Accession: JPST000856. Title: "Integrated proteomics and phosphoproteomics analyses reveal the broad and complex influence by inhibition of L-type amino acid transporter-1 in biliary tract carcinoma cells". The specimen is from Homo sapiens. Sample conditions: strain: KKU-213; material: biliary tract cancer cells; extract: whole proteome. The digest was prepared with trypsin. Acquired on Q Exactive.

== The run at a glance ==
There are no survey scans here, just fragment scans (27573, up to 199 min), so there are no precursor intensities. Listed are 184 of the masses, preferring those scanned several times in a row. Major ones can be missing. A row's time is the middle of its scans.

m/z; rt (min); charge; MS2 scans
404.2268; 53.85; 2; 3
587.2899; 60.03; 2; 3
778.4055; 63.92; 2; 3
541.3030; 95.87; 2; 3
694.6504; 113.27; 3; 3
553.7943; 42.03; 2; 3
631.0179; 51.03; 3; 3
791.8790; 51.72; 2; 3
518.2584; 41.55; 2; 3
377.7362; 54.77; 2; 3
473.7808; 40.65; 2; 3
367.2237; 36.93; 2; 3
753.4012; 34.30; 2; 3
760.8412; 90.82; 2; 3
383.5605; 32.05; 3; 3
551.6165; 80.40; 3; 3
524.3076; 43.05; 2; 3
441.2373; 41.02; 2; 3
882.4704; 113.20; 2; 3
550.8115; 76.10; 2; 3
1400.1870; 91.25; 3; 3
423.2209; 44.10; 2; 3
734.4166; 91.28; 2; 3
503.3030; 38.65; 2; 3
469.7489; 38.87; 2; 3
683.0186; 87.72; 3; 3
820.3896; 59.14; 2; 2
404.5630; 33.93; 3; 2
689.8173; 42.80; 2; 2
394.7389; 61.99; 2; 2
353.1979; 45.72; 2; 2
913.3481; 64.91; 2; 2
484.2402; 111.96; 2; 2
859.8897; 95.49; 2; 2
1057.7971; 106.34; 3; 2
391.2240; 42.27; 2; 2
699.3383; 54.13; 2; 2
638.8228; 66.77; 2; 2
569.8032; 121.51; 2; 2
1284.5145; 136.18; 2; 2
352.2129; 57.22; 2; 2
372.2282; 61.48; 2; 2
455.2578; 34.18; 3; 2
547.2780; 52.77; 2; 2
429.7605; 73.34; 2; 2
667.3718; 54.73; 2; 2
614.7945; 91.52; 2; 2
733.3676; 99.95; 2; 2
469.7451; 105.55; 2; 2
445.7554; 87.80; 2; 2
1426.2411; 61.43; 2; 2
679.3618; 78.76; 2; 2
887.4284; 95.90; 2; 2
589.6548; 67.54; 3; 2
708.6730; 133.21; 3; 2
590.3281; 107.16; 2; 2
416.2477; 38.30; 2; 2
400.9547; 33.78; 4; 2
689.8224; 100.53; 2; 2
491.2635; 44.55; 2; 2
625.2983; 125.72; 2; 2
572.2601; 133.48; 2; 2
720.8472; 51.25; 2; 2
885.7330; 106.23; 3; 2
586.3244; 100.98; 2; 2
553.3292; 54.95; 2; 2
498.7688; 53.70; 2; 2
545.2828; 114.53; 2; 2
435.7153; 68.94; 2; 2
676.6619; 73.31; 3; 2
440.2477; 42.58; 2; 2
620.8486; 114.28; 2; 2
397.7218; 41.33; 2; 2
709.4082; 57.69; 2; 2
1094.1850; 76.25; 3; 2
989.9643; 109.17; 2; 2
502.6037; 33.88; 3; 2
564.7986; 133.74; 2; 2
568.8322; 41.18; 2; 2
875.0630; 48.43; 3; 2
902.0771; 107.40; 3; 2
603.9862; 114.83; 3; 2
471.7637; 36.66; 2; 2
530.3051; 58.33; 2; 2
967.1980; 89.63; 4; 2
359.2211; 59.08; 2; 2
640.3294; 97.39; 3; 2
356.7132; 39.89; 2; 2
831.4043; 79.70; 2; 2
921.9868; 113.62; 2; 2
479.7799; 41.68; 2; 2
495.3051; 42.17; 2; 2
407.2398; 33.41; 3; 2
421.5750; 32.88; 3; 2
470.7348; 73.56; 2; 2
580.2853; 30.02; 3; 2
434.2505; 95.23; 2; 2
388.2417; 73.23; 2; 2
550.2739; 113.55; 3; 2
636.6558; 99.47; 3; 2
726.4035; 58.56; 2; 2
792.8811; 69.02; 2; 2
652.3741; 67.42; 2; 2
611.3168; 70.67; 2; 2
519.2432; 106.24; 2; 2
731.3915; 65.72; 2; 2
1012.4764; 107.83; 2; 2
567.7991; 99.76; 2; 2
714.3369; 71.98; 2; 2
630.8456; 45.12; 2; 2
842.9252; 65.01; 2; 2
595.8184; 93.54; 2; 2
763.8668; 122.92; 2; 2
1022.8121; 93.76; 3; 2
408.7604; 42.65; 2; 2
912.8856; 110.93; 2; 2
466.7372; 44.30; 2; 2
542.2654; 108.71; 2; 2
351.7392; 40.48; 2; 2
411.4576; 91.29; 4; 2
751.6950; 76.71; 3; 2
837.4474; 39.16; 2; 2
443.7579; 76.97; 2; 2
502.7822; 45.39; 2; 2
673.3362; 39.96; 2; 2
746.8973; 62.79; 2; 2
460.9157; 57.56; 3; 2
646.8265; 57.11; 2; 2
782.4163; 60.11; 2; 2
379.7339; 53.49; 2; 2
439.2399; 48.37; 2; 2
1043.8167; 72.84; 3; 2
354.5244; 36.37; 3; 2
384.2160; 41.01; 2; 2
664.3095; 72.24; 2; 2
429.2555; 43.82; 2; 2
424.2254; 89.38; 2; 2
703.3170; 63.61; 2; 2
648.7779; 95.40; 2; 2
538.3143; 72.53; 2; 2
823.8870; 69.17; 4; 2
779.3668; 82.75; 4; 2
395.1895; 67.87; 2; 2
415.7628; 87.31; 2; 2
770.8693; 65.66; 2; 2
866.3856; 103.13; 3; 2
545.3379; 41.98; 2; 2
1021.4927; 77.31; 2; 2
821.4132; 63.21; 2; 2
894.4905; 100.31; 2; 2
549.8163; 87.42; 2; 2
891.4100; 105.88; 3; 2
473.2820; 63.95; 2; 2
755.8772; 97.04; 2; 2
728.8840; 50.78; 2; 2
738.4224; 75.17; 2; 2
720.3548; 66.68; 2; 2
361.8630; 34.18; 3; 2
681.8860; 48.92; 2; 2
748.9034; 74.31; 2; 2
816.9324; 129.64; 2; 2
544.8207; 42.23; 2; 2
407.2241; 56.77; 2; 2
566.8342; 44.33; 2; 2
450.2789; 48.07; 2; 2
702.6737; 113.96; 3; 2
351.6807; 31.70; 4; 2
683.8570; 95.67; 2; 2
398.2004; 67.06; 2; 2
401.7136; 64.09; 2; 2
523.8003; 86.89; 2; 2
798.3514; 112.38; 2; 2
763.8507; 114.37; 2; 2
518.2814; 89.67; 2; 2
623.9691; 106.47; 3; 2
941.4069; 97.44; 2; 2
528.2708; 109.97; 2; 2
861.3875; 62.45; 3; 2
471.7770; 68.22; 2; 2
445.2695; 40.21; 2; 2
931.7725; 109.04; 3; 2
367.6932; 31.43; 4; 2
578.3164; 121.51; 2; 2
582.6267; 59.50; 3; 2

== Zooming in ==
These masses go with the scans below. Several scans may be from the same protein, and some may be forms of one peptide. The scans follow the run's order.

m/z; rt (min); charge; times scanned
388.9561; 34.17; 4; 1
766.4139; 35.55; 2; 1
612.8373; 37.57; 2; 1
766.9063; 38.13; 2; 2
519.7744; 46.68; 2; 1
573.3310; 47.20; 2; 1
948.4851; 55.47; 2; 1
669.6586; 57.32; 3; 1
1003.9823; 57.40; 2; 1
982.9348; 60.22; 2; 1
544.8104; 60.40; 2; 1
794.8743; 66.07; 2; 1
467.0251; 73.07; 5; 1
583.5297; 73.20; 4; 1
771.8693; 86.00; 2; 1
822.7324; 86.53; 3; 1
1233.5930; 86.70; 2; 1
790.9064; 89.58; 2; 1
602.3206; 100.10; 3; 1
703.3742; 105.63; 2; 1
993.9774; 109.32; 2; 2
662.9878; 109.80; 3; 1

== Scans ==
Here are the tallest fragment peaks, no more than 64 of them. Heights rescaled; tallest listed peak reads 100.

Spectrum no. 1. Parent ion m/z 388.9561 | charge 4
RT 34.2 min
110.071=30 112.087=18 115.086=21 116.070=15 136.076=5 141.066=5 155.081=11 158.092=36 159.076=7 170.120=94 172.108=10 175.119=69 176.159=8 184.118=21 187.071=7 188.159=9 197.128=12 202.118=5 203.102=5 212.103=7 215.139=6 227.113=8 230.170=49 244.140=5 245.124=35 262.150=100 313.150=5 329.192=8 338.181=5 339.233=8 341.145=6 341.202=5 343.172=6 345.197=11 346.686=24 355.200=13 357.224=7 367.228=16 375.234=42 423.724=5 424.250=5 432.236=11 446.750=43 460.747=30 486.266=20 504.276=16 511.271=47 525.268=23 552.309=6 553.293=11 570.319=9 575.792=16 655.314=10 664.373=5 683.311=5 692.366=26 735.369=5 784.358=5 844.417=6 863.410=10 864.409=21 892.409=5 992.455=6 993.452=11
Peptide: [+229.1629]-HGERPGGEELSR (0.99)
Explained peaks: 175.119 = y1 +R, 262.150 = y2 +S, 375.234 = y3 +L, 504.276 = y4 +E, 844.417 = y8, 367.228 = b1 +[+229.1629]-H, 184.118 = b1 2+, 424.250 = b2 +G, 553.293 = b3 +E, 355.200 = b4 2+ +R, 432.236 = b6 2+ +PG, 460.747 = b7 2+ +G, 525.268 = b8 2+ +E, 158.092 = y1-NH3, 244.140 = y2-H2O, 245.124 = y2-NH3, 357.224 = y3-H2O, 486.266 = y4-H2O, 692.366 = b4-NH3, 346.686 = b4-NH3 2+, 423.724 = b6-NH3 2+, 339.233 = a1, 155.081 = int(PG), 159.076 = int(GE-CO), 187.071 = int(GE), 212.103 = int(PGG), 341.145 = int(PGGE), 343.172 = int(GER), 110.071 = Imm-H, 112.087 = Imm-R-NH3, 230.170 = cleaved tag

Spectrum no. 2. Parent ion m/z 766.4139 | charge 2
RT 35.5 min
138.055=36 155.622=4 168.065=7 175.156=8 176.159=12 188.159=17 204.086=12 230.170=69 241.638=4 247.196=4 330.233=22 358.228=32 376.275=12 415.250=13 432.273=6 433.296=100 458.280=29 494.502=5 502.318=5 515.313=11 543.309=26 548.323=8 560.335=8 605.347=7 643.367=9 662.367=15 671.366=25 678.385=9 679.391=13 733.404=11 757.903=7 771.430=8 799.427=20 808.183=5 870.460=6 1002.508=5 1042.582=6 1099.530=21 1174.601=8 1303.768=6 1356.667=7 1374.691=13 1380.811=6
Peptide: [+229.1629]-QGQQQAGGDGK[+229.1629] (0.99)
Explained peaks: 376.275 = y1 +K[+229.1629], 433.296 = y2 +G, 548.323 = y3 +D, 605.347 = y4 +G, 662.367 = y5 +G, 733.404 = y6 +A, 1174.601 = y10, 358.228 = b1 +[+229.1629]-Q, 415.250 = b2 +G, 543.309 = b3 +Q, 671.366 = b4 +Q, 799.427 = b5 +Q, 870.460 = b6 +A, 1099.530 = b9 +GGD, 330.233 = a1, 515.313 = a3, 643.367 = a4, 771.430 = a5, 757.903 = precursor-NH3 2+, 230.170 = cleaved tag

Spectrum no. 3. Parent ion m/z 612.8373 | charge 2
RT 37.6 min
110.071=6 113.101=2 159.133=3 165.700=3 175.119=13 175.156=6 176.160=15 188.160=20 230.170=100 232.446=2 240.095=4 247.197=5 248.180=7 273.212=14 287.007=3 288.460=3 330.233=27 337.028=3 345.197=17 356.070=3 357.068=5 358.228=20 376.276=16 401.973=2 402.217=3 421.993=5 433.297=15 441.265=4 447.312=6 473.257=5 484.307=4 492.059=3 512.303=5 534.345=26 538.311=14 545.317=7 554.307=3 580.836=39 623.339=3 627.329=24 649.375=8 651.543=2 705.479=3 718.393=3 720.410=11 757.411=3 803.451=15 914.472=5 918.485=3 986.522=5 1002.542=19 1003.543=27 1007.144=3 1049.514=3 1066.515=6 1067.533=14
Peptide: [+229.1629]-QM[+15.9949]ADTGK[+229.1629] (0.95)
Explained peaks: 376.276 = y1 +K[+229.1629], 433.297 = y2 +G, 534.345 = y3 +T, 649.375 = y4 +D, 720.410 = y5 +A, 358.228 = b1 +[+229.1629]-Q, 803.451 = y6-CH4SO, 441.265 = b2-CH4SO, 512.303 = b3-CH4SO, 627.329 = b4-CH4SO, 330.233 = a1, 580.836 = precursor-CH4SO 2+, 230.170 = cleaved tag

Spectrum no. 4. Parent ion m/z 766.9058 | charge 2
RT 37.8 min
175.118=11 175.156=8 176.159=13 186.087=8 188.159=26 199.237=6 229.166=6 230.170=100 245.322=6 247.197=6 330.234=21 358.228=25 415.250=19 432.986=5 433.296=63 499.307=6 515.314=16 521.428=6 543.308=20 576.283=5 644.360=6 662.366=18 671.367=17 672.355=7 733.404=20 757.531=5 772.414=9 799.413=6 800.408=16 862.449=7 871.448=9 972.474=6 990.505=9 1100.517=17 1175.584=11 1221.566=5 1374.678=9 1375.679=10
Compared with scan 2, this peptide measures about 0.98 Da heavier. Recurring here: scan 2's b1, b2, b3, b4, y2, y5 and y6. Shifted by that mass: scan 2's b5 to 800.408, b6 to 871.448, b9 to 1100.517, y10 to 1175.584.
Peptide: [+229.1629]-QGQQQ[+0.9840]AGGDGK[+229.1629] (0.95)
Explained peaks: 433.296 = y2 +GK[+229.1629], 662.366 = y5 +GGD, 733.404 = y6 +A, 862.449 = y7 +Q[+0.9840], 990.505 = y8 +Q, 1175.584 = y10 +GQ, 358.228 = b1 +[+229.1629]-Q, 415.250 = b2 +G, 543.308 = b3 +Q, 671.367 = b4 +Q, 800.408 = b5 +Q[+0.9840], 871.448 = b6 +A, 1100.517 = b9 +GGD, 644.360 = y5-H2O, 330.234 = a1, 515.314 = a3, 772.414 = a5, 186.087 = int(GQ), 230.170 = cleaved tag

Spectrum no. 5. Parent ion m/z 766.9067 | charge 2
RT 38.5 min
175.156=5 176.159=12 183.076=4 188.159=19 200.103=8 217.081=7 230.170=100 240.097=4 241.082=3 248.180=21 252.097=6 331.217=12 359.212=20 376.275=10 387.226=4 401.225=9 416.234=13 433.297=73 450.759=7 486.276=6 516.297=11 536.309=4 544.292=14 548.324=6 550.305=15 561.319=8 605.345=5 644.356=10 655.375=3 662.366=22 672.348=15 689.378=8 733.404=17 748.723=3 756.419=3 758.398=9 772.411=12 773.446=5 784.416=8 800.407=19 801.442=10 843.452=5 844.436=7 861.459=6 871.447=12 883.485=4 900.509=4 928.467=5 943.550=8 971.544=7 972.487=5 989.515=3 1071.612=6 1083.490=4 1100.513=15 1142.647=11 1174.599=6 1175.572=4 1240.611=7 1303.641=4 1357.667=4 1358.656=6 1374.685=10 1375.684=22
Same precursor as scan 4. A modification may sit on another residue here, which would move the fragments between the two sites. Shared peaks include scan 4's b5, b6, b9, y2, y5 and y6.
Peptide: [+229.1629]-Q[+0.9840]GQQQAGGDGK[+229.1629] (0.99)
Explained peaks: 376.275 = y1 +K[+229.1629], 433.297 = y2 +G, 548.324 = y3 +D, 605.345 = y4 +G, 662.366 = y5 +G, 733.404 = y6 +A, 861.459 = y7 +Q, 989.515 = y8 +Q, 1174.599 = y10 +GQ, 359.212 = b1 +[+229.1629]-Q[+0.9840], 416.234 = b2 +G, 544.292 = b3 +Q, 672.348 = b4 +Q, 800.407 = b5 +Q, 871.447 = b6 +A, 928.467 = b7 +G, 1100.513 = b9 +GD, 644.356 = y5-H2O, 843.452 = y7-H2O, 844.436 = y7-NH3, 972.487 = y8-NH3, 1083.490 = b9-NH3, 331.217 = a1, 516.297 = a3, 772.411 = a5, 758.398 = precursor-NH3 2+, 200.103 = int(QA), 230.170 = cleaved tag

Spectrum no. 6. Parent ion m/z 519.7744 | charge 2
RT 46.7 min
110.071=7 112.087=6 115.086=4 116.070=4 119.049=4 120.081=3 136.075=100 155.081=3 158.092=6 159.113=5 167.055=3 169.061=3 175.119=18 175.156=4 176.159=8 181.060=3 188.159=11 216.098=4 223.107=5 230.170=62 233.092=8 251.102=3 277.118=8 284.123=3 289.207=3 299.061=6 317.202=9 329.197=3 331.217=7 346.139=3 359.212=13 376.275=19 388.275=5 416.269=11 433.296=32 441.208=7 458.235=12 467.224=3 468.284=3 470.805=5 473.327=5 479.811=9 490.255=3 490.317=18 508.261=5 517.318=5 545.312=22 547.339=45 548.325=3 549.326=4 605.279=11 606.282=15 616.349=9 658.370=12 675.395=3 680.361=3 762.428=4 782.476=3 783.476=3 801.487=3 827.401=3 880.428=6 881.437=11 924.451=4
Peptide: [+42.0106]-AYSQGGGK[+229.1629] (0.99)
Explained peaks: 376.275 = y1 +K[+229.1629], 433.296 = y2 +G, 490.317 = y3 +G, 547.339 = y4 +G, 675.395 = y5 +Q, 762.428 = y6 +S, 277.118 = b2 +[+42.0106]-AY, 416.269 = y2-NH3, 658.370 = y5-NH3, 346.139 = b3-H2O, 216.098 = int(SQ), 223.107 = int(YS-CO), 233.092 = int(YS-H2O), 251.102 = int(YS), 136.075 = Imm-Y, 230.170 = cleaved tag

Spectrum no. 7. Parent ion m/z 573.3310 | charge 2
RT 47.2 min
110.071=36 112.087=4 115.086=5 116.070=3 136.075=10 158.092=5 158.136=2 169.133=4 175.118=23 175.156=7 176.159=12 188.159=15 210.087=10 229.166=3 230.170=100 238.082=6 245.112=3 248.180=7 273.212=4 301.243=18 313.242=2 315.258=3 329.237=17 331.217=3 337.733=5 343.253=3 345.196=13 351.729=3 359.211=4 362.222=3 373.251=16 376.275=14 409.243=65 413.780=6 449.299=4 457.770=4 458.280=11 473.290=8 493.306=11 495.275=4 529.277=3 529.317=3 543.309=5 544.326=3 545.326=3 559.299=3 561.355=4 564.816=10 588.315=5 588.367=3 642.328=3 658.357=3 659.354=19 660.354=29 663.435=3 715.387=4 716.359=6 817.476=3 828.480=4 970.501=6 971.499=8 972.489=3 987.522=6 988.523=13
Peptide: [+229.1629]-IDEEVRR (0.90)
Explained peaks: 175.118 = y1 +R, 331.217 = y2 +R, 343.253 = b1 +[+229.1629]-I, 458.280 = b2 +D, 716.359 = b4 +EE, 158.092 = y1-NH3, 315.258 = a1, 564.816 = precursor-NH3 2+, 112.087 = Imm-R-NH3, 230.170 = cleaved tag

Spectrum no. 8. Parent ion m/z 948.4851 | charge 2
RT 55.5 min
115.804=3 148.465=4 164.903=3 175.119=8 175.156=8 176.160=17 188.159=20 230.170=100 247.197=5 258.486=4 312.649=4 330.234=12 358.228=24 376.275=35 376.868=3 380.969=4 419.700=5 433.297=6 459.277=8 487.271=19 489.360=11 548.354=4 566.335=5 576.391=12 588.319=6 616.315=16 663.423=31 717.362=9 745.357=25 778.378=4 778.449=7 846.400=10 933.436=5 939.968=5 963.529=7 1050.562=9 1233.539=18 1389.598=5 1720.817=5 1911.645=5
Peptide: [+229.1629]-QEEETSGQDSSLK[+229.1629] (0.99)
Explained peaks: 376.275 = y1 +K[+229.1629], 489.360 = y2 +L, 576.391 = y3 +S, 663.423 = y4 +S, 778.449 = y5 +D, 963.529 = y7 +GQ, 1050.562 = y8 +S, 358.228 = b1 +[+229.1629]-Q, 487.271 = b2 +E, 616.315 = b3 +E, 745.357 = b4 +E, 846.400 = b5 +T, 933.436 = b6 +S, 1233.539 = b9 +GQD, 1389.598 = b11-H2O, 330.234 = a1, 459.277 = a2, 588.319 = a3, 717.362 = a4, 939.968 = precursor-NH3 2+, 230.170 = cleaved tag

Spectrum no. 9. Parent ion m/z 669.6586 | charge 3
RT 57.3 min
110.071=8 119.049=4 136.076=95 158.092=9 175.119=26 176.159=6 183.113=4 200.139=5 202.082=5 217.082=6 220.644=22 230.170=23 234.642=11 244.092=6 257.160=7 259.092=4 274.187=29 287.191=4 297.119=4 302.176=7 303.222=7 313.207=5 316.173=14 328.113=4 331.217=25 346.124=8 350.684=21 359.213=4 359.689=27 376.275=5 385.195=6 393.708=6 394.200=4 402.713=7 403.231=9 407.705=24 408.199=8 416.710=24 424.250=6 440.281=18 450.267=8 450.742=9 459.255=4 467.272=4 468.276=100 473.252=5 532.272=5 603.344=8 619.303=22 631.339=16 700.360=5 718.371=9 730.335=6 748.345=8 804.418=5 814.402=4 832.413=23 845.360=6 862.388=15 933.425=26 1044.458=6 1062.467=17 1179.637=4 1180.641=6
Peptide: [+229.1629]-THYSNIEANESEEVR (0.99)
Explained peaks: 175.119 = y1 +R, 274.187 = y2 +V, 403.231 = y3 +E, 532.272 = y4 +E, 619.303 = y5 +S, 748.345 = y6 +E, 862.388 = y7 +N, 933.425 = y8 +A, 1062.467 = y9 +E, 331.217 = b1 +[+229.1629]-T, 468.276 = b2 +H, 234.642 = b2 2+, 631.339 = b3 +Y, 316.173 = b3 2+, 718.371 = b4 +S, 359.689 = b4 2+, 832.413 = b5 +N, 416.710 = b5 2+, 473.252 = b6 2+ +I, 158.092 = y1-NH3, 257.160 = y2-NH3, 730.335 = y6-H2O, 845.360 = y7-NH3, 1044.458 = y9-H2O, 450.267 = b2-H2O, 700.360 = b4-H2O, 350.684 = b4-H2O 2+, 814.402 = b5-H2O, 407.705 = b5-H2O 2+, 408.199 = b5-NH3 2+, 303.222 = a1, 440.281 = a2, 603.344 = a3, 804.418 = a5, 202.082 = int(SN), 217.082 = int(ES), 244.092 = int(NE), 259.092 = int(EE), 328.113 = int(ESE-H2O), 346.124 = int(ESE), 110.071 = Imm-H, 136.076 = Imm-Y, 230.170 = cleaved tag

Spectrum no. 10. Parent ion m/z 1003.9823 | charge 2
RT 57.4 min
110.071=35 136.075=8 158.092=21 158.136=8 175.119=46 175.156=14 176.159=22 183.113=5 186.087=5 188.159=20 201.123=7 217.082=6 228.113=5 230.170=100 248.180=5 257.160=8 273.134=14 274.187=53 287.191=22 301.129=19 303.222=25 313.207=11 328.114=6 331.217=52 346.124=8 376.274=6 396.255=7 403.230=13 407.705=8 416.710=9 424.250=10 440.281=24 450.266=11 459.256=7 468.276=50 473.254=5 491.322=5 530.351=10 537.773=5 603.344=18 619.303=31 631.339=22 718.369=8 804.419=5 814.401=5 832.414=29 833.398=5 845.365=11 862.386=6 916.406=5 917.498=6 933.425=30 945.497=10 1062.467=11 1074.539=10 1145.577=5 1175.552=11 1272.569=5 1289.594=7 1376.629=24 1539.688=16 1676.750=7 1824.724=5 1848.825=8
The same neutral mass as scan 9, in a different charge state and at about the same time. The peaks in common include that scan's b5, y1, y2, y3, y5, y7, y8 and y9.
Peptide: [+229.1629]-THYSNIEANESEEVR (0.99)
Explained peaks: 175.119 = y1 +R, 274.187 = y2 +V, 403.230 = y3 +E, 619.303 = y5 +SE, 862.386 = y7 +NE, 933.425 = y8 +A, 1062.467 = y9 +E, 1175.552 = y10 +I, 1289.594 = y11 +N, 1376.629 = y12 +S, 1539.688 = y13 +Y, 1676.750 = y14 +H, 331.217 = b1 +[+229.1629]-T, 468.276 = b2 +H, 631.339 = b3 +Y, 718.369 = b4 +S, 832.414 = b5 +N, 945.497 = b6 +I, 1074.539 = b7 +E, 537.773 = b7 2+, 1145.577 = b8 +A, 158.092 = y1-NH3, 257.160 = y2-NH3, 845.365 = y7-NH3, 916.406 = y8-NH3, 1272.569 = y11-NH3, 450.266 = b2-H2O, 814.401 = b5-H2O, 303.222 = a1, 440.281 = a2, 603.344 = a3, 804.419 = a5, 917.498 = a6, 186.087 = int(AN), 217.082 = int(ES), 273.134 = int(HY-CO), 301.129 = int(HY), 328.114 = int(ESE-H2O), 346.124 = int(ESE), 110.071 = Imm-H, 136.075 = Imm-Y, 230.170 = cleaved tag

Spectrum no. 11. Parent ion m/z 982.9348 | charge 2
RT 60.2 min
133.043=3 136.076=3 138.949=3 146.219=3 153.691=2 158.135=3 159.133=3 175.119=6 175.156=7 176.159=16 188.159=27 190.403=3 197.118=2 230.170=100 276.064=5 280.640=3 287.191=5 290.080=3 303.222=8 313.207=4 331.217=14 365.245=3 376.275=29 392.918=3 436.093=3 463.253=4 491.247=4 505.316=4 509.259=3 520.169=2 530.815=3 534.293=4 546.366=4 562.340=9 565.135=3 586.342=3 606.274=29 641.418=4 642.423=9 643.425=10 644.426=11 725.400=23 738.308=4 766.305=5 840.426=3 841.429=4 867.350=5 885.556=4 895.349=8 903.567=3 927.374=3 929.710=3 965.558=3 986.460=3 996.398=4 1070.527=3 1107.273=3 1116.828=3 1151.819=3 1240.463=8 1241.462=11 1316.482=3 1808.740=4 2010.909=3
Peptide: [+229.1629]-TC[+57.0215]N[+0.9840]C[+57.0215]ETEDYGEK[+229.1629] (0.99)
Explained peaks: 376.275 = y1 +K[+229.1629], 505.316 = y2 +E, 562.340 = y3 +G, 725.400 = y4 +Y, 840.426 = y5 +D, 1070.527 = y7 +TE, 331.217 = b1 +[+229.1629]-T, 491.247 = b2 +C[+57.0215], 606.274 = b3 +N[+0.9840], 766.305 = b4 +C[+57.0215], 895.349 = b5 +E, 996.398 = b6 +T, 1240.463 = b8 +ED, 303.222 = a1, 463.253 = a2, 738.308 = a4, 867.350 = a5, 436.093 = int(C[+57.0215]N[+0.9840]C[+57.0215]), 520.169 = int(C[+57.0215]ETE), 565.135 = int(C[+57.0215]N[+0.9840]C[+57.0215]E), 133.043 = Imm-C(cam), 136.076 = Imm-Y, 230.170 = cleaved tag, 1241.462 = b8 M+1

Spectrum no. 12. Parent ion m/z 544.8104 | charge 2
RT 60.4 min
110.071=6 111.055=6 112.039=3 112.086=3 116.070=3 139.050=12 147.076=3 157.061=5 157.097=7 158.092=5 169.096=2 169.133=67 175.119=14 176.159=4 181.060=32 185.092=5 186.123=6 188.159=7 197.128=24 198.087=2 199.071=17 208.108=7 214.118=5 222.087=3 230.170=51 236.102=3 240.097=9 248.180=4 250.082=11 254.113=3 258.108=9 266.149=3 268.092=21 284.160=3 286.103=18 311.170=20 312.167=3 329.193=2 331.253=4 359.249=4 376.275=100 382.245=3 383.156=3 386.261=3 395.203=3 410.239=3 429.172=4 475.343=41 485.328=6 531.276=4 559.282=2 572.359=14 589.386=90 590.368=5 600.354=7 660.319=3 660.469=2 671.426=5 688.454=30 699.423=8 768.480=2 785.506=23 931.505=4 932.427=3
Peptide: [+42.0106]-SSSPVNVK[+229.1629] (0.99)
Explained peaks: 376.275 = y1 +K[+229.1629], 475.343 = y2 +V, 589.386 = y3 +N, 688.454 = y4 +V, 785.506 = y5 +P, 359.249 = y1-NH3, 572.359 = y3-NH3, 671.426 = y4-NH3, 768.480 = y5-NH3, 199.071 = b2-H2O, 286.103 = b3-H2O, 383.156 = b4-H2O, 157.097 = int(SP-CO), 169.133 = int(PV-CO), 185.092 = int(SP), 186.123 = int(VN-CO), 197.128 = int(PV), 214.118 = int(VN), 266.149 = int(SPV-H2O), 284.160 = int(SPV), 311.170 = int(PVN), 410.239 = int(PVNV), 230.170 = cleaved tag

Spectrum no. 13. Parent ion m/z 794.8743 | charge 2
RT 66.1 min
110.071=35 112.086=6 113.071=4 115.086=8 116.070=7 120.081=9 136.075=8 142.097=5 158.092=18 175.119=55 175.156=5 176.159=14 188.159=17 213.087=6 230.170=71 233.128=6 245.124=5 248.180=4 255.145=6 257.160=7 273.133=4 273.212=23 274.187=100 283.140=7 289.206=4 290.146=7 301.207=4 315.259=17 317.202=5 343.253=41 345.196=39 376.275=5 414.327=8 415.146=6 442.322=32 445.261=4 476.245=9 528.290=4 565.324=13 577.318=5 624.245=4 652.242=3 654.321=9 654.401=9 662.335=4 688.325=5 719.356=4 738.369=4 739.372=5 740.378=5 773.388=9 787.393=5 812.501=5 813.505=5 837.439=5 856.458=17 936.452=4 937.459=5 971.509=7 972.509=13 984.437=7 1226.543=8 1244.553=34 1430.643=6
Peptide: [+229.1629]-DPYGGSEGTFSSR (0.99)
Explained peaks: 175.119 = y1 +R, 654.321 = y6, 984.437 = y10, 1244.553 = y12 +PY, 345.196 = b1 +[+229.1629]-D, 662.335 = b4 +PYG, 719.356 = b5 +G, 158.092 = y1-NH3, 245.124 = y2-NH3, 1226.543 = y12-H2O, 317.202 = a1, 577.318 = a3, 112.086 = Imm-R-NH3, 120.081 = Imm-F, 136.075 = Imm-Y, 230.170 = cleaved tag

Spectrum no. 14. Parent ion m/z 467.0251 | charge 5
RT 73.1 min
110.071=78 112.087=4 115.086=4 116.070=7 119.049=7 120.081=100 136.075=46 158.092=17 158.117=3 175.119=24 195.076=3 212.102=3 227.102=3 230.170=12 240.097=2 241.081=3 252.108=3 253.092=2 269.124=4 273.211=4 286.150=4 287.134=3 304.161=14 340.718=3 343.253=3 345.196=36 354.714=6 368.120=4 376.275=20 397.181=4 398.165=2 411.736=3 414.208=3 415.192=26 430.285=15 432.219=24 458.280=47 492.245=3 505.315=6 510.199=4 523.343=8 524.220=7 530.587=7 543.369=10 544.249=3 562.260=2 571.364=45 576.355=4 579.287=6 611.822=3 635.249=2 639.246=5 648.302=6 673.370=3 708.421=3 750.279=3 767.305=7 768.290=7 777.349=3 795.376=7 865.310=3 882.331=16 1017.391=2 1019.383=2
Peptide: [+229.1629]-DLLHNEDRHDDYFQER (0.99)
Explained peaks: 175.119 = y1 +R, 304.161 = y2 +E, 432.219 = y3 +Q, 579.287 = y4 +F, 345.196 = b1 +[+229.1629]-D, 458.280 = b2 +L, 571.364 = b3 +L, 708.421 = b4 +H, 354.714 = b4 2+, 411.736 = b5 2+ +N, 611.822 = b8 2+ +EDR, 492.245 = b10 3+ +HD, 795.376 = b11 2+ +D, 530.587 = b11 3+, 158.092 = y1-NH3, 286.150 = y2-H2O, 287.134 = y2-NH3, 414.208 = y3-H2O, 415.192 = y3-NH3, 562.260 = y4-NH3, 430.285 = a2, 543.369 = a3, 252.108 = int(HN), 253.092 = int(HD), 368.120 = int(HDD), 524.220 = int(DRHD), 110.071 = Imm-H, 112.087 = Imm-R-NH3, 120.081 = Imm-F, 136.075 = Imm-Y, 230.170 = cleaved tag

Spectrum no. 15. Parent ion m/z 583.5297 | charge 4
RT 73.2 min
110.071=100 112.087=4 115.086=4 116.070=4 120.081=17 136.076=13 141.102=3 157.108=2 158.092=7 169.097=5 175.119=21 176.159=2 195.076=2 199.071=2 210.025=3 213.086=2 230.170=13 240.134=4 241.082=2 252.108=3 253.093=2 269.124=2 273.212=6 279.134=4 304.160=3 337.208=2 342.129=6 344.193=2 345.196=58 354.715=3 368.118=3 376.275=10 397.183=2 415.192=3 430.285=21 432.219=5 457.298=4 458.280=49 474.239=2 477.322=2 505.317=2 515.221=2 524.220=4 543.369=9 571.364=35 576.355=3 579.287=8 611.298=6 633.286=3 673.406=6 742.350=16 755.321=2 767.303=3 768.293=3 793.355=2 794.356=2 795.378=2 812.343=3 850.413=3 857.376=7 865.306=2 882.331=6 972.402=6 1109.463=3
Same neutral mass as scan 14, in a different charge state and at about the same time. Shared peaks include scan 14's b2, b3, b4 2+, b11 2+, y1, y2, y3 and y4.
Peptide: [+229.1629]-DLLHNEDRHDDYFQER (0.99)
Explained peaks: 175.119 = y1 +R, 304.160 = y2 +E, 432.219 = y3 +Q, 579.287 = y4 +F, 742.350 = y5 +Y, 857.376 = y6 +D, 972.402 = y7 +D, 1109.463 = y8 +H, 633.286 = y9 2+ +R, 755.321 = y11 2+ +ED, 812.343 = y12 2+ +N, 345.196 = b1 +[+229.1629]-D, 458.280 = b2 +L, 571.364 = b3 +L, 354.715 = b4 2+ +H, 795.378 = b11 2+, 157.108 = y1-H2O, 158.092 = y1-NH3, 415.192 = y3-NH3, 430.285 = a2, 543.369 = a3, 252.108 = int(HN), 253.093 = int(HD), 368.118 = int(HDD), 515.221 = int(NEDR), 524.220 = int(DRHD), 110.071 = Imm-H, 112.087 = Imm-R-NH3, 120.081 = Imm-F, 136.076 = Imm-Y, 230.170 = cleaved tag

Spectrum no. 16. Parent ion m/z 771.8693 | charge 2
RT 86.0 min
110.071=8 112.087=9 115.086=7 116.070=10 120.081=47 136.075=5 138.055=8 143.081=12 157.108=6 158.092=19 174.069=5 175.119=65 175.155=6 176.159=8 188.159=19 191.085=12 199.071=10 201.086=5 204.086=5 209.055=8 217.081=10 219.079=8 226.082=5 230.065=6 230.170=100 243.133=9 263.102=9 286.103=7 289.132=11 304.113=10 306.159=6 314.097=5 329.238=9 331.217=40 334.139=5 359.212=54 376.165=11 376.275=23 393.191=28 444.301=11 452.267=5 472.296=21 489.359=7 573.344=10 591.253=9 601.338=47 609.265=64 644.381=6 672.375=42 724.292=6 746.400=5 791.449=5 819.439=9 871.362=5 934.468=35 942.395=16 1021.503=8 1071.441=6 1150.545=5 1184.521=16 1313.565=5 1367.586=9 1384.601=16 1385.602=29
Peptide: [+229.1629]-EIEAFDSESMR (0.99)
Explained peaks: 175.119 = y1 +R, 306.159 = y2 +M, 393.191 = y3 +S, 609.265 = y5 +SE, 724.292 = y6 +D, 871.362 = y7 +F, 942.395 = y8 +A, 1071.441 = y9 +E, 1184.521 = y10 +I, 359.212 = b1 +[+229.1629]-E, 472.296 = b2 +I, 601.338 = b3 +E, 672.375 = b4 +A, 819.439 = b5 +F, 934.468 = b6 +D, 1021.503 = b7 +S, 1150.545 = b8 +E, 157.108 = y1-H2O, 158.092 = y1-NH3, 289.132 = y2-NH3, 376.165 = y3-NH3, 591.253 = y5-H2O, 331.217 = a1, 444.301 = a2, 573.344 = a3, 644.381 = a4, 791.449 = a5, 191.085 = int(SM-CO), 199.071 = int(SE-H2O), 201.086 = int(EA), 217.081 = int(SE), 219.079 = int(SM), 243.133 = int(IE), 263.102 = int(FD), 286.103 = int(SES-H2O), 304.113 = int(SES), 334.139 = int(AFD), 112.087 = Imm-R-NH3, 120.081 = Imm-F, 230.170 = cleaved tag

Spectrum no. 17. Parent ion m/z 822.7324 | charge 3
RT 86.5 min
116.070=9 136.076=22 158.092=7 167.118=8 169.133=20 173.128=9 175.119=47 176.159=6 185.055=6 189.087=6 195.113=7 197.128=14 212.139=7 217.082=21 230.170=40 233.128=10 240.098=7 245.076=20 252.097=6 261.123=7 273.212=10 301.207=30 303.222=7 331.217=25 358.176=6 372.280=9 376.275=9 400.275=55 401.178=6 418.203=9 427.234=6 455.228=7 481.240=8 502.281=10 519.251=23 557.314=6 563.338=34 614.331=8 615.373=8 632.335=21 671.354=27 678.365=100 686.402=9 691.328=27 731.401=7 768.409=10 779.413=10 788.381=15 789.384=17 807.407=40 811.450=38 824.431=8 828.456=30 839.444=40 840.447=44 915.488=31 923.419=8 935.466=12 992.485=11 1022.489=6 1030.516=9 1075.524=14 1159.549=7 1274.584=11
Peptide: [+229.1629]-AVYDEQGTVDEDSPVLTQDR (0.99)
Explained peaks: 175.119 = y1 +R, 418.203 = y3 +QD, 519.251 = y4 +T, 632.335 = y5 +L, 731.401 = y6 +V, 828.456 = y7 +P, 915.488 = y8 +S, 1030.516 = y9 +D, 1159.549 = y10 +E, 1274.584 = y11 +D, 301.207 = b1 +[+229.1629]-A, 400.275 = b2 +V, 563.338 = b3 +Y, 678.365 = b4 +D, 807.407 = b5 +E, 935.466 = b6 +Q, 992.485 = b7 +G, 158.092 = y1-NH3, 401.178 = y3-NH3, 1075.524 = b8-H2O, 273.212 = a1, 372.280 = a2, 779.413 = a5, 169.133 = int(PV-CO), 197.128 = int(PV), 217.082 = int(DE-CO), 245.076 = int(DE), 136.076 = Imm-Y, 230.170 = cleaved tag

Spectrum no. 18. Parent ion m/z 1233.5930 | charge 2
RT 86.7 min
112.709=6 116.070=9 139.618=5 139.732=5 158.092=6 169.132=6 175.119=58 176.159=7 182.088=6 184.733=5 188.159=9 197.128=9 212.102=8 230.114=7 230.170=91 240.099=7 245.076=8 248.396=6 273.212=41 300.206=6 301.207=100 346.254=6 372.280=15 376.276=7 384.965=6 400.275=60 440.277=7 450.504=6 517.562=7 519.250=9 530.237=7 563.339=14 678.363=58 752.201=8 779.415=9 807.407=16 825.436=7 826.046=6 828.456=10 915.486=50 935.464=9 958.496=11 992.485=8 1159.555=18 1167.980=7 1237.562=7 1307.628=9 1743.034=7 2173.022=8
The same neutral mass as scan 17, at another charge and at about the same time. Shared peaks include that scan's b5, b6, b7, y1, y4, y7, y8 and y10.
Peptide: [+229.1629]-AVYDEQGTVDEDSPVLTQDR (0.99)
Explained peaks: 175.119 = y1 +R, 519.250 = y4 +TQD, 828.456 = y7 +PVL, 915.486 = y8 +S, 1159.555 = y10 +ED, 301.207 = b1 +[+229.1629]-A, 400.275 = b2 +V, 563.339 = b3 +Y, 678.363 = b4 +D, 807.407 = b5 +E, 935.464 = b6 +Q, 992.485 = b7 +G, 1307.628 = b10 +TVD, 158.092 = y1-NH3, 273.212 = a1, 372.280 = a2, 779.415 = a5, 169.132 = int(PV-CO), 197.128 = int(PV), 212.102 = int(TQ-H2O), 230.114 = int(TQ), 245.076 = int(DE), 230.170 = cleaved tag

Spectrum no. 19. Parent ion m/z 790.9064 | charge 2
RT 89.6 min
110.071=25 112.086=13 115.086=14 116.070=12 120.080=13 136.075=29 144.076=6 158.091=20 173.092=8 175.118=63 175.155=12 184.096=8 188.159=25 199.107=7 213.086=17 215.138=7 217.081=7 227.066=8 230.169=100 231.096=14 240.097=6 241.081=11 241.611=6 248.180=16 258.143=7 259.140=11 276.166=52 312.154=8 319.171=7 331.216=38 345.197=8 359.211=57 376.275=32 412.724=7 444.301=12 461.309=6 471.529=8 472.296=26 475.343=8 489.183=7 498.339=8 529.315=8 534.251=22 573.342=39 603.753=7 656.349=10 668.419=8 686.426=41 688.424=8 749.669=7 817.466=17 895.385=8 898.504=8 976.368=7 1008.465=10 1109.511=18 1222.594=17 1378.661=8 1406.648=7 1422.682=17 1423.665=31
Peptide: [+229.1629]-ELTLMTEEETR (0.99)
Explained peaks: 175.118 = y1 +R, 276.166 = y2 +T, 534.251 = y4 +EE, 895.385 = y7 +MTE, 1008.465 = y8 +L, 1109.511 = y9 +T, 1222.594 = y10 +L, 359.211 = b1 +[+229.1629]-E, 472.296 = b2 +L, 573.342 = b3 +T, 686.426 = b4 +L, 817.466 = b5 +M, 158.091 = y1-NH3, 259.140 = y2-NH3, 668.419 = b4-H2O, 331.216 = a1, 444.301 = a2, 213.086 = int(TE-H2O), 215.138 = int(LT), 231.096 = int(TE), 489.183 = int(TEEE), 112.086 = Imm-R-NH3, 230.169 = cleaved tag

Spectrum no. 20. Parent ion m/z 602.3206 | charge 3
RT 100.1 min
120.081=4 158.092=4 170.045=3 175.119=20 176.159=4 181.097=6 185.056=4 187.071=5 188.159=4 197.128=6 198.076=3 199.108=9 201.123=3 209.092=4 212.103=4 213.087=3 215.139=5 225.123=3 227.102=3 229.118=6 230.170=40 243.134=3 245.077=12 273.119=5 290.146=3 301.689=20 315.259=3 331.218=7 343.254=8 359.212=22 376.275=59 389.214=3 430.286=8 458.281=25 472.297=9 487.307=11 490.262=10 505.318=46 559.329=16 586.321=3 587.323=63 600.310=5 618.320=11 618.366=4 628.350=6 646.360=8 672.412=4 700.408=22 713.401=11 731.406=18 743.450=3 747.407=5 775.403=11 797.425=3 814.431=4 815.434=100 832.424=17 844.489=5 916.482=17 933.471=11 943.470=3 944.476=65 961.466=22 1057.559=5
Peptide: [+229.1629]-LESSEGEIIQTVDR (0.99)
Explained peaks: 175.119 = y1 +R, 290.146 = y2 +D, 389.214 = y3 +V, 490.262 = y4 +T, 618.320 = y5 +Q, 731.406 = y6 +I, 844.489 = y7 +I, 343.254 = b1 +[+229.1629]-L, 472.297 = b2 +E, 559.329 = b3 +S, 646.360 = b4 +S, 775.403 = b5 +E, 832.424 = b6 +G, 961.466 = b7 +E, 158.092 = y1-NH3, 273.119 = y2-NH3, 600.310 = y5-H2O, 628.350 = b4-H2O, 315.259 = a1, 618.366 = a4, 747.407 = a5, 933.471 = a7, 230.170 = cleaved tag

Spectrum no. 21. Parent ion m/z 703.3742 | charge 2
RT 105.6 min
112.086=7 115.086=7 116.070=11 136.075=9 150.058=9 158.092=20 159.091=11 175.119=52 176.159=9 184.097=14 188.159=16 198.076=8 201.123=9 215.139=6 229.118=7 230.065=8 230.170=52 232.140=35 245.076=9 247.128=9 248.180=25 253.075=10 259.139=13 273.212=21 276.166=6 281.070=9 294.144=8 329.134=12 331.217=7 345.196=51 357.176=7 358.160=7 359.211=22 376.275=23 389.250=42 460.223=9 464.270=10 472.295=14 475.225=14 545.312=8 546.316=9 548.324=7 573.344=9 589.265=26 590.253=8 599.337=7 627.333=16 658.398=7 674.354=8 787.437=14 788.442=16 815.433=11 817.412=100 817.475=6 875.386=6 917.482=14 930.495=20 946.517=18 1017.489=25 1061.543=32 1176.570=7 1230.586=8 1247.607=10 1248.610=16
Peptide: [+229.1629]-N[+0.9840]DELLSDLTR (0.99)
Explained peaks: 175.119 = y1 +R, 276.166 = y2 +T, 389.250 = y3 +L, 817.475 = y7, 946.517 = y8 +E, 1061.543 = y9 +D, 345.196 = b1 +[+229.1629]-N[+0.9840], 460.223 = b2 +D, 589.265 = b3 +E, 815.433 = b5 +LL, 1017.489 = b7 +SD, 158.092 = y1-NH3, 259.139 = y2-NH3, 787.437 = a5, 358.160 = int(DEL), 112.086 = Imm-R-NH3, 230.170 = cleaved tag

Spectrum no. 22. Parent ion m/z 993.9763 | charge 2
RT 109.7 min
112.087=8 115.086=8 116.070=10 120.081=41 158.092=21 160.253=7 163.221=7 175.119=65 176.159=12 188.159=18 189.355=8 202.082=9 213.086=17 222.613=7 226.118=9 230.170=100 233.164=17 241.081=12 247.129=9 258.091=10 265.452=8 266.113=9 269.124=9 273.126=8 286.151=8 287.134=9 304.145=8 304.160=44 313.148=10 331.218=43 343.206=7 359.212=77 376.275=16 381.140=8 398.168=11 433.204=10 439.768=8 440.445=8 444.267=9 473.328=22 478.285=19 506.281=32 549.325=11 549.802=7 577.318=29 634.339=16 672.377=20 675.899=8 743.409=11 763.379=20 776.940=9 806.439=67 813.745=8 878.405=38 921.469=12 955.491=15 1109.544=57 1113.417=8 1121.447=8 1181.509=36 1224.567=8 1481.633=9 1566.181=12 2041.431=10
Peptide: [+229.1629]-EFAGEDTSDLFLEER (0.99)
Explained peaks: 175.119 = y1 +R, 304.160 = y2 +E, 433.204 = y3 +E, 806.439 = y6 +LFL, 921.469 = y7 +D, 1109.544 = y9 +TS, 1224.567 = y10 +D, 359.212 = b1 +[+229.1629]-E, 506.281 = b2 +F, 577.318 = b3 +A, 634.339 = b4 +G, 763.379 = b5 +E, 878.405 = b6 +D, 1181.509 = b9 +TSD, 158.092 = y1-NH3, 286.151 = y2-H2O, 287.134 = y2-NH3, 331.218 = a1, 478.285 = a2, 549.325 = a3, 112.087 = Imm-R-NH3, 120.081 = Imm-F, 230.170 = cleaved tag

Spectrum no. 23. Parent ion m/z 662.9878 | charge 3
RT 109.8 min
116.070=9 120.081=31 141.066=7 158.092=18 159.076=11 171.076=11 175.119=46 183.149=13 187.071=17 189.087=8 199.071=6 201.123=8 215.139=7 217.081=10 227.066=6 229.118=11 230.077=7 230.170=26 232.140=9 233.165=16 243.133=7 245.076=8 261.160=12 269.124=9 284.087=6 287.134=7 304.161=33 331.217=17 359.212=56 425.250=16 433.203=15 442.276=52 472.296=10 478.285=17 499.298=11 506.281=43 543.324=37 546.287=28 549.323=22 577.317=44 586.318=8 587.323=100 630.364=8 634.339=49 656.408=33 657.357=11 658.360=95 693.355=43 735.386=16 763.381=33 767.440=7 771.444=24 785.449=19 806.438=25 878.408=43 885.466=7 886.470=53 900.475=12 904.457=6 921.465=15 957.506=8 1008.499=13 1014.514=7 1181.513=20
Same neutral mass as scan 22, at another charge and at about the same time. Recurring here: scan 22's b5, b6, b9, y1, y2, y3, y6 and y7.
Peptide: [+229.1629]-EFAGEDTSDLFLEER (0.99)
Explained peaks: 175.119 = y1 +R, 304.161 = y2 +E, 433.203 = y3 +E, 546.287 = y4 +L, 693.355 = y5 +F, 806.438 = y6 +L, 921.465 = y7 +D, 1008.499 = y8 +S, 359.212 = b1 +[+229.1629]-E, 506.281 = b2 +F, 577.317 = b3 +A, 634.339 = b4 +G, 763.381 = b5 +E, 878.408 = b6 +D, 1181.513 = b9 +TSD, 158.092 = y1-NH3, 287.134 = y2-NH3, 331.217 = a1, 478.285 = a2, 549.323 = a3, 735.386 = a5, 159.076 = int(GE-CO), 171.076 = int(TS-H2O), 187.071 = int(GE), 189.087 = int(TS), 199.071 = int(DT-H2O), 201.123 = int(DL-CO), 215.139 = int(LE-CO), 217.081 = int(DT), 227.066 = int(ED-H2O), 229.118 = int(DL), 233.165 = int(LF-CO), 243.133 = int(LE), 245.076 = int(ED), 261.160 = int(LF), 120.081 = Imm-F, 230.170 = cleaved tag

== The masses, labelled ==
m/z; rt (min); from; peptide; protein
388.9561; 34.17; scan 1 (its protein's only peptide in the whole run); [+229.1629]-HGERPGGEELSR; MRM1 (rests on one peptide)
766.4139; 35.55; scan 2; [+229.1629]-QGQQQAGGDGK[+229.1629]; a variant or close relative of HNRNPU
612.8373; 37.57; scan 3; [+229.1629]-QM[+15.9949]ADTGK[+229.1629]; HNRNPU
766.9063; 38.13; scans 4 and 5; [+229.1629]-Q[+0.9840]GQQQAGGDGK[+229.1629]; a variant or close relative of HNRNPU
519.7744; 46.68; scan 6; [+42.0106]-AYSQGGGK[+229.1629]; HDAC2
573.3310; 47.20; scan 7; [+229.1629]-IDEEVRR; MRE11
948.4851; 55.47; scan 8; [+229.1629]-QEEETSGQDSSLK[+229.1629]; SCAF11
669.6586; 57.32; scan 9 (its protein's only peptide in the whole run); [+229.1629]-THYSNIEANESEEVR; CAPNS1 (rests on one peptide)
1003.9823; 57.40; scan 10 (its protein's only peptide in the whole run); [+229.1629]-THYSNIEANESEEVR; CAPNS1 (rests on one peptide)
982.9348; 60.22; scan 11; [+229.1629]-TC[+57.0215]N[+0.9840]C[+57.0215]ETEDYGEK[+229.1629]; HNRNPU
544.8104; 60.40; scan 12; [+42.0106]-SSSPVNVK[+229.1629]; HNRNPU
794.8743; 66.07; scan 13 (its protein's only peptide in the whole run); [+229.1629]-DPYGGSEGTFSSR; MARVELD2 (rests on one peptide)
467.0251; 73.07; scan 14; [+229.1629]-DLLHNEDRHDDYFQER; CPSF7
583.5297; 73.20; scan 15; [+229.1629]-DLLHNEDRHDDYFQER; CPSF7
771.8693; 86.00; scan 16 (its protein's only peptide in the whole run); [+229.1629]-EIEAFDSESMR; TAOK1 (rests on one peptide)
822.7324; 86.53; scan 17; [+229.1629]-AVYDEQGTVDEDSPVLTQDR; DNAJC9
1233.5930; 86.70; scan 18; [+229.1629]-AVYDEQGTVDEDSPVLTQDR; DNAJC9
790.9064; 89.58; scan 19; [+229.1629]-ELTLMTEEETR; KDM5A
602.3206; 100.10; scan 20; [+229.1629]-LESSEGEIIQTVDR; SCAF11
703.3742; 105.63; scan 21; [+229.1629]-N[+0.9840]DELLSDLTR; PHLDB2
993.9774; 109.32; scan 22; [+229.1629]-EFAGEDTSDLFLEER; XPO1
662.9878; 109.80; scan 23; [+229.1629]-EFAGEDTSDLFLEER; XPO1

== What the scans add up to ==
- Scans 2, 3, 4, 5, 11 and 12: 4 peptides of Heterogeneous nuclear ribonucleoprotein U (HNRNPU, Q00839) or of its close relatives.
- Scans 8 and 20: 2 peptides of Protein SCAF11 (SCAF11, Q99590). These scans cover residues 611-624 and 1179-1191 of its 1463 residues.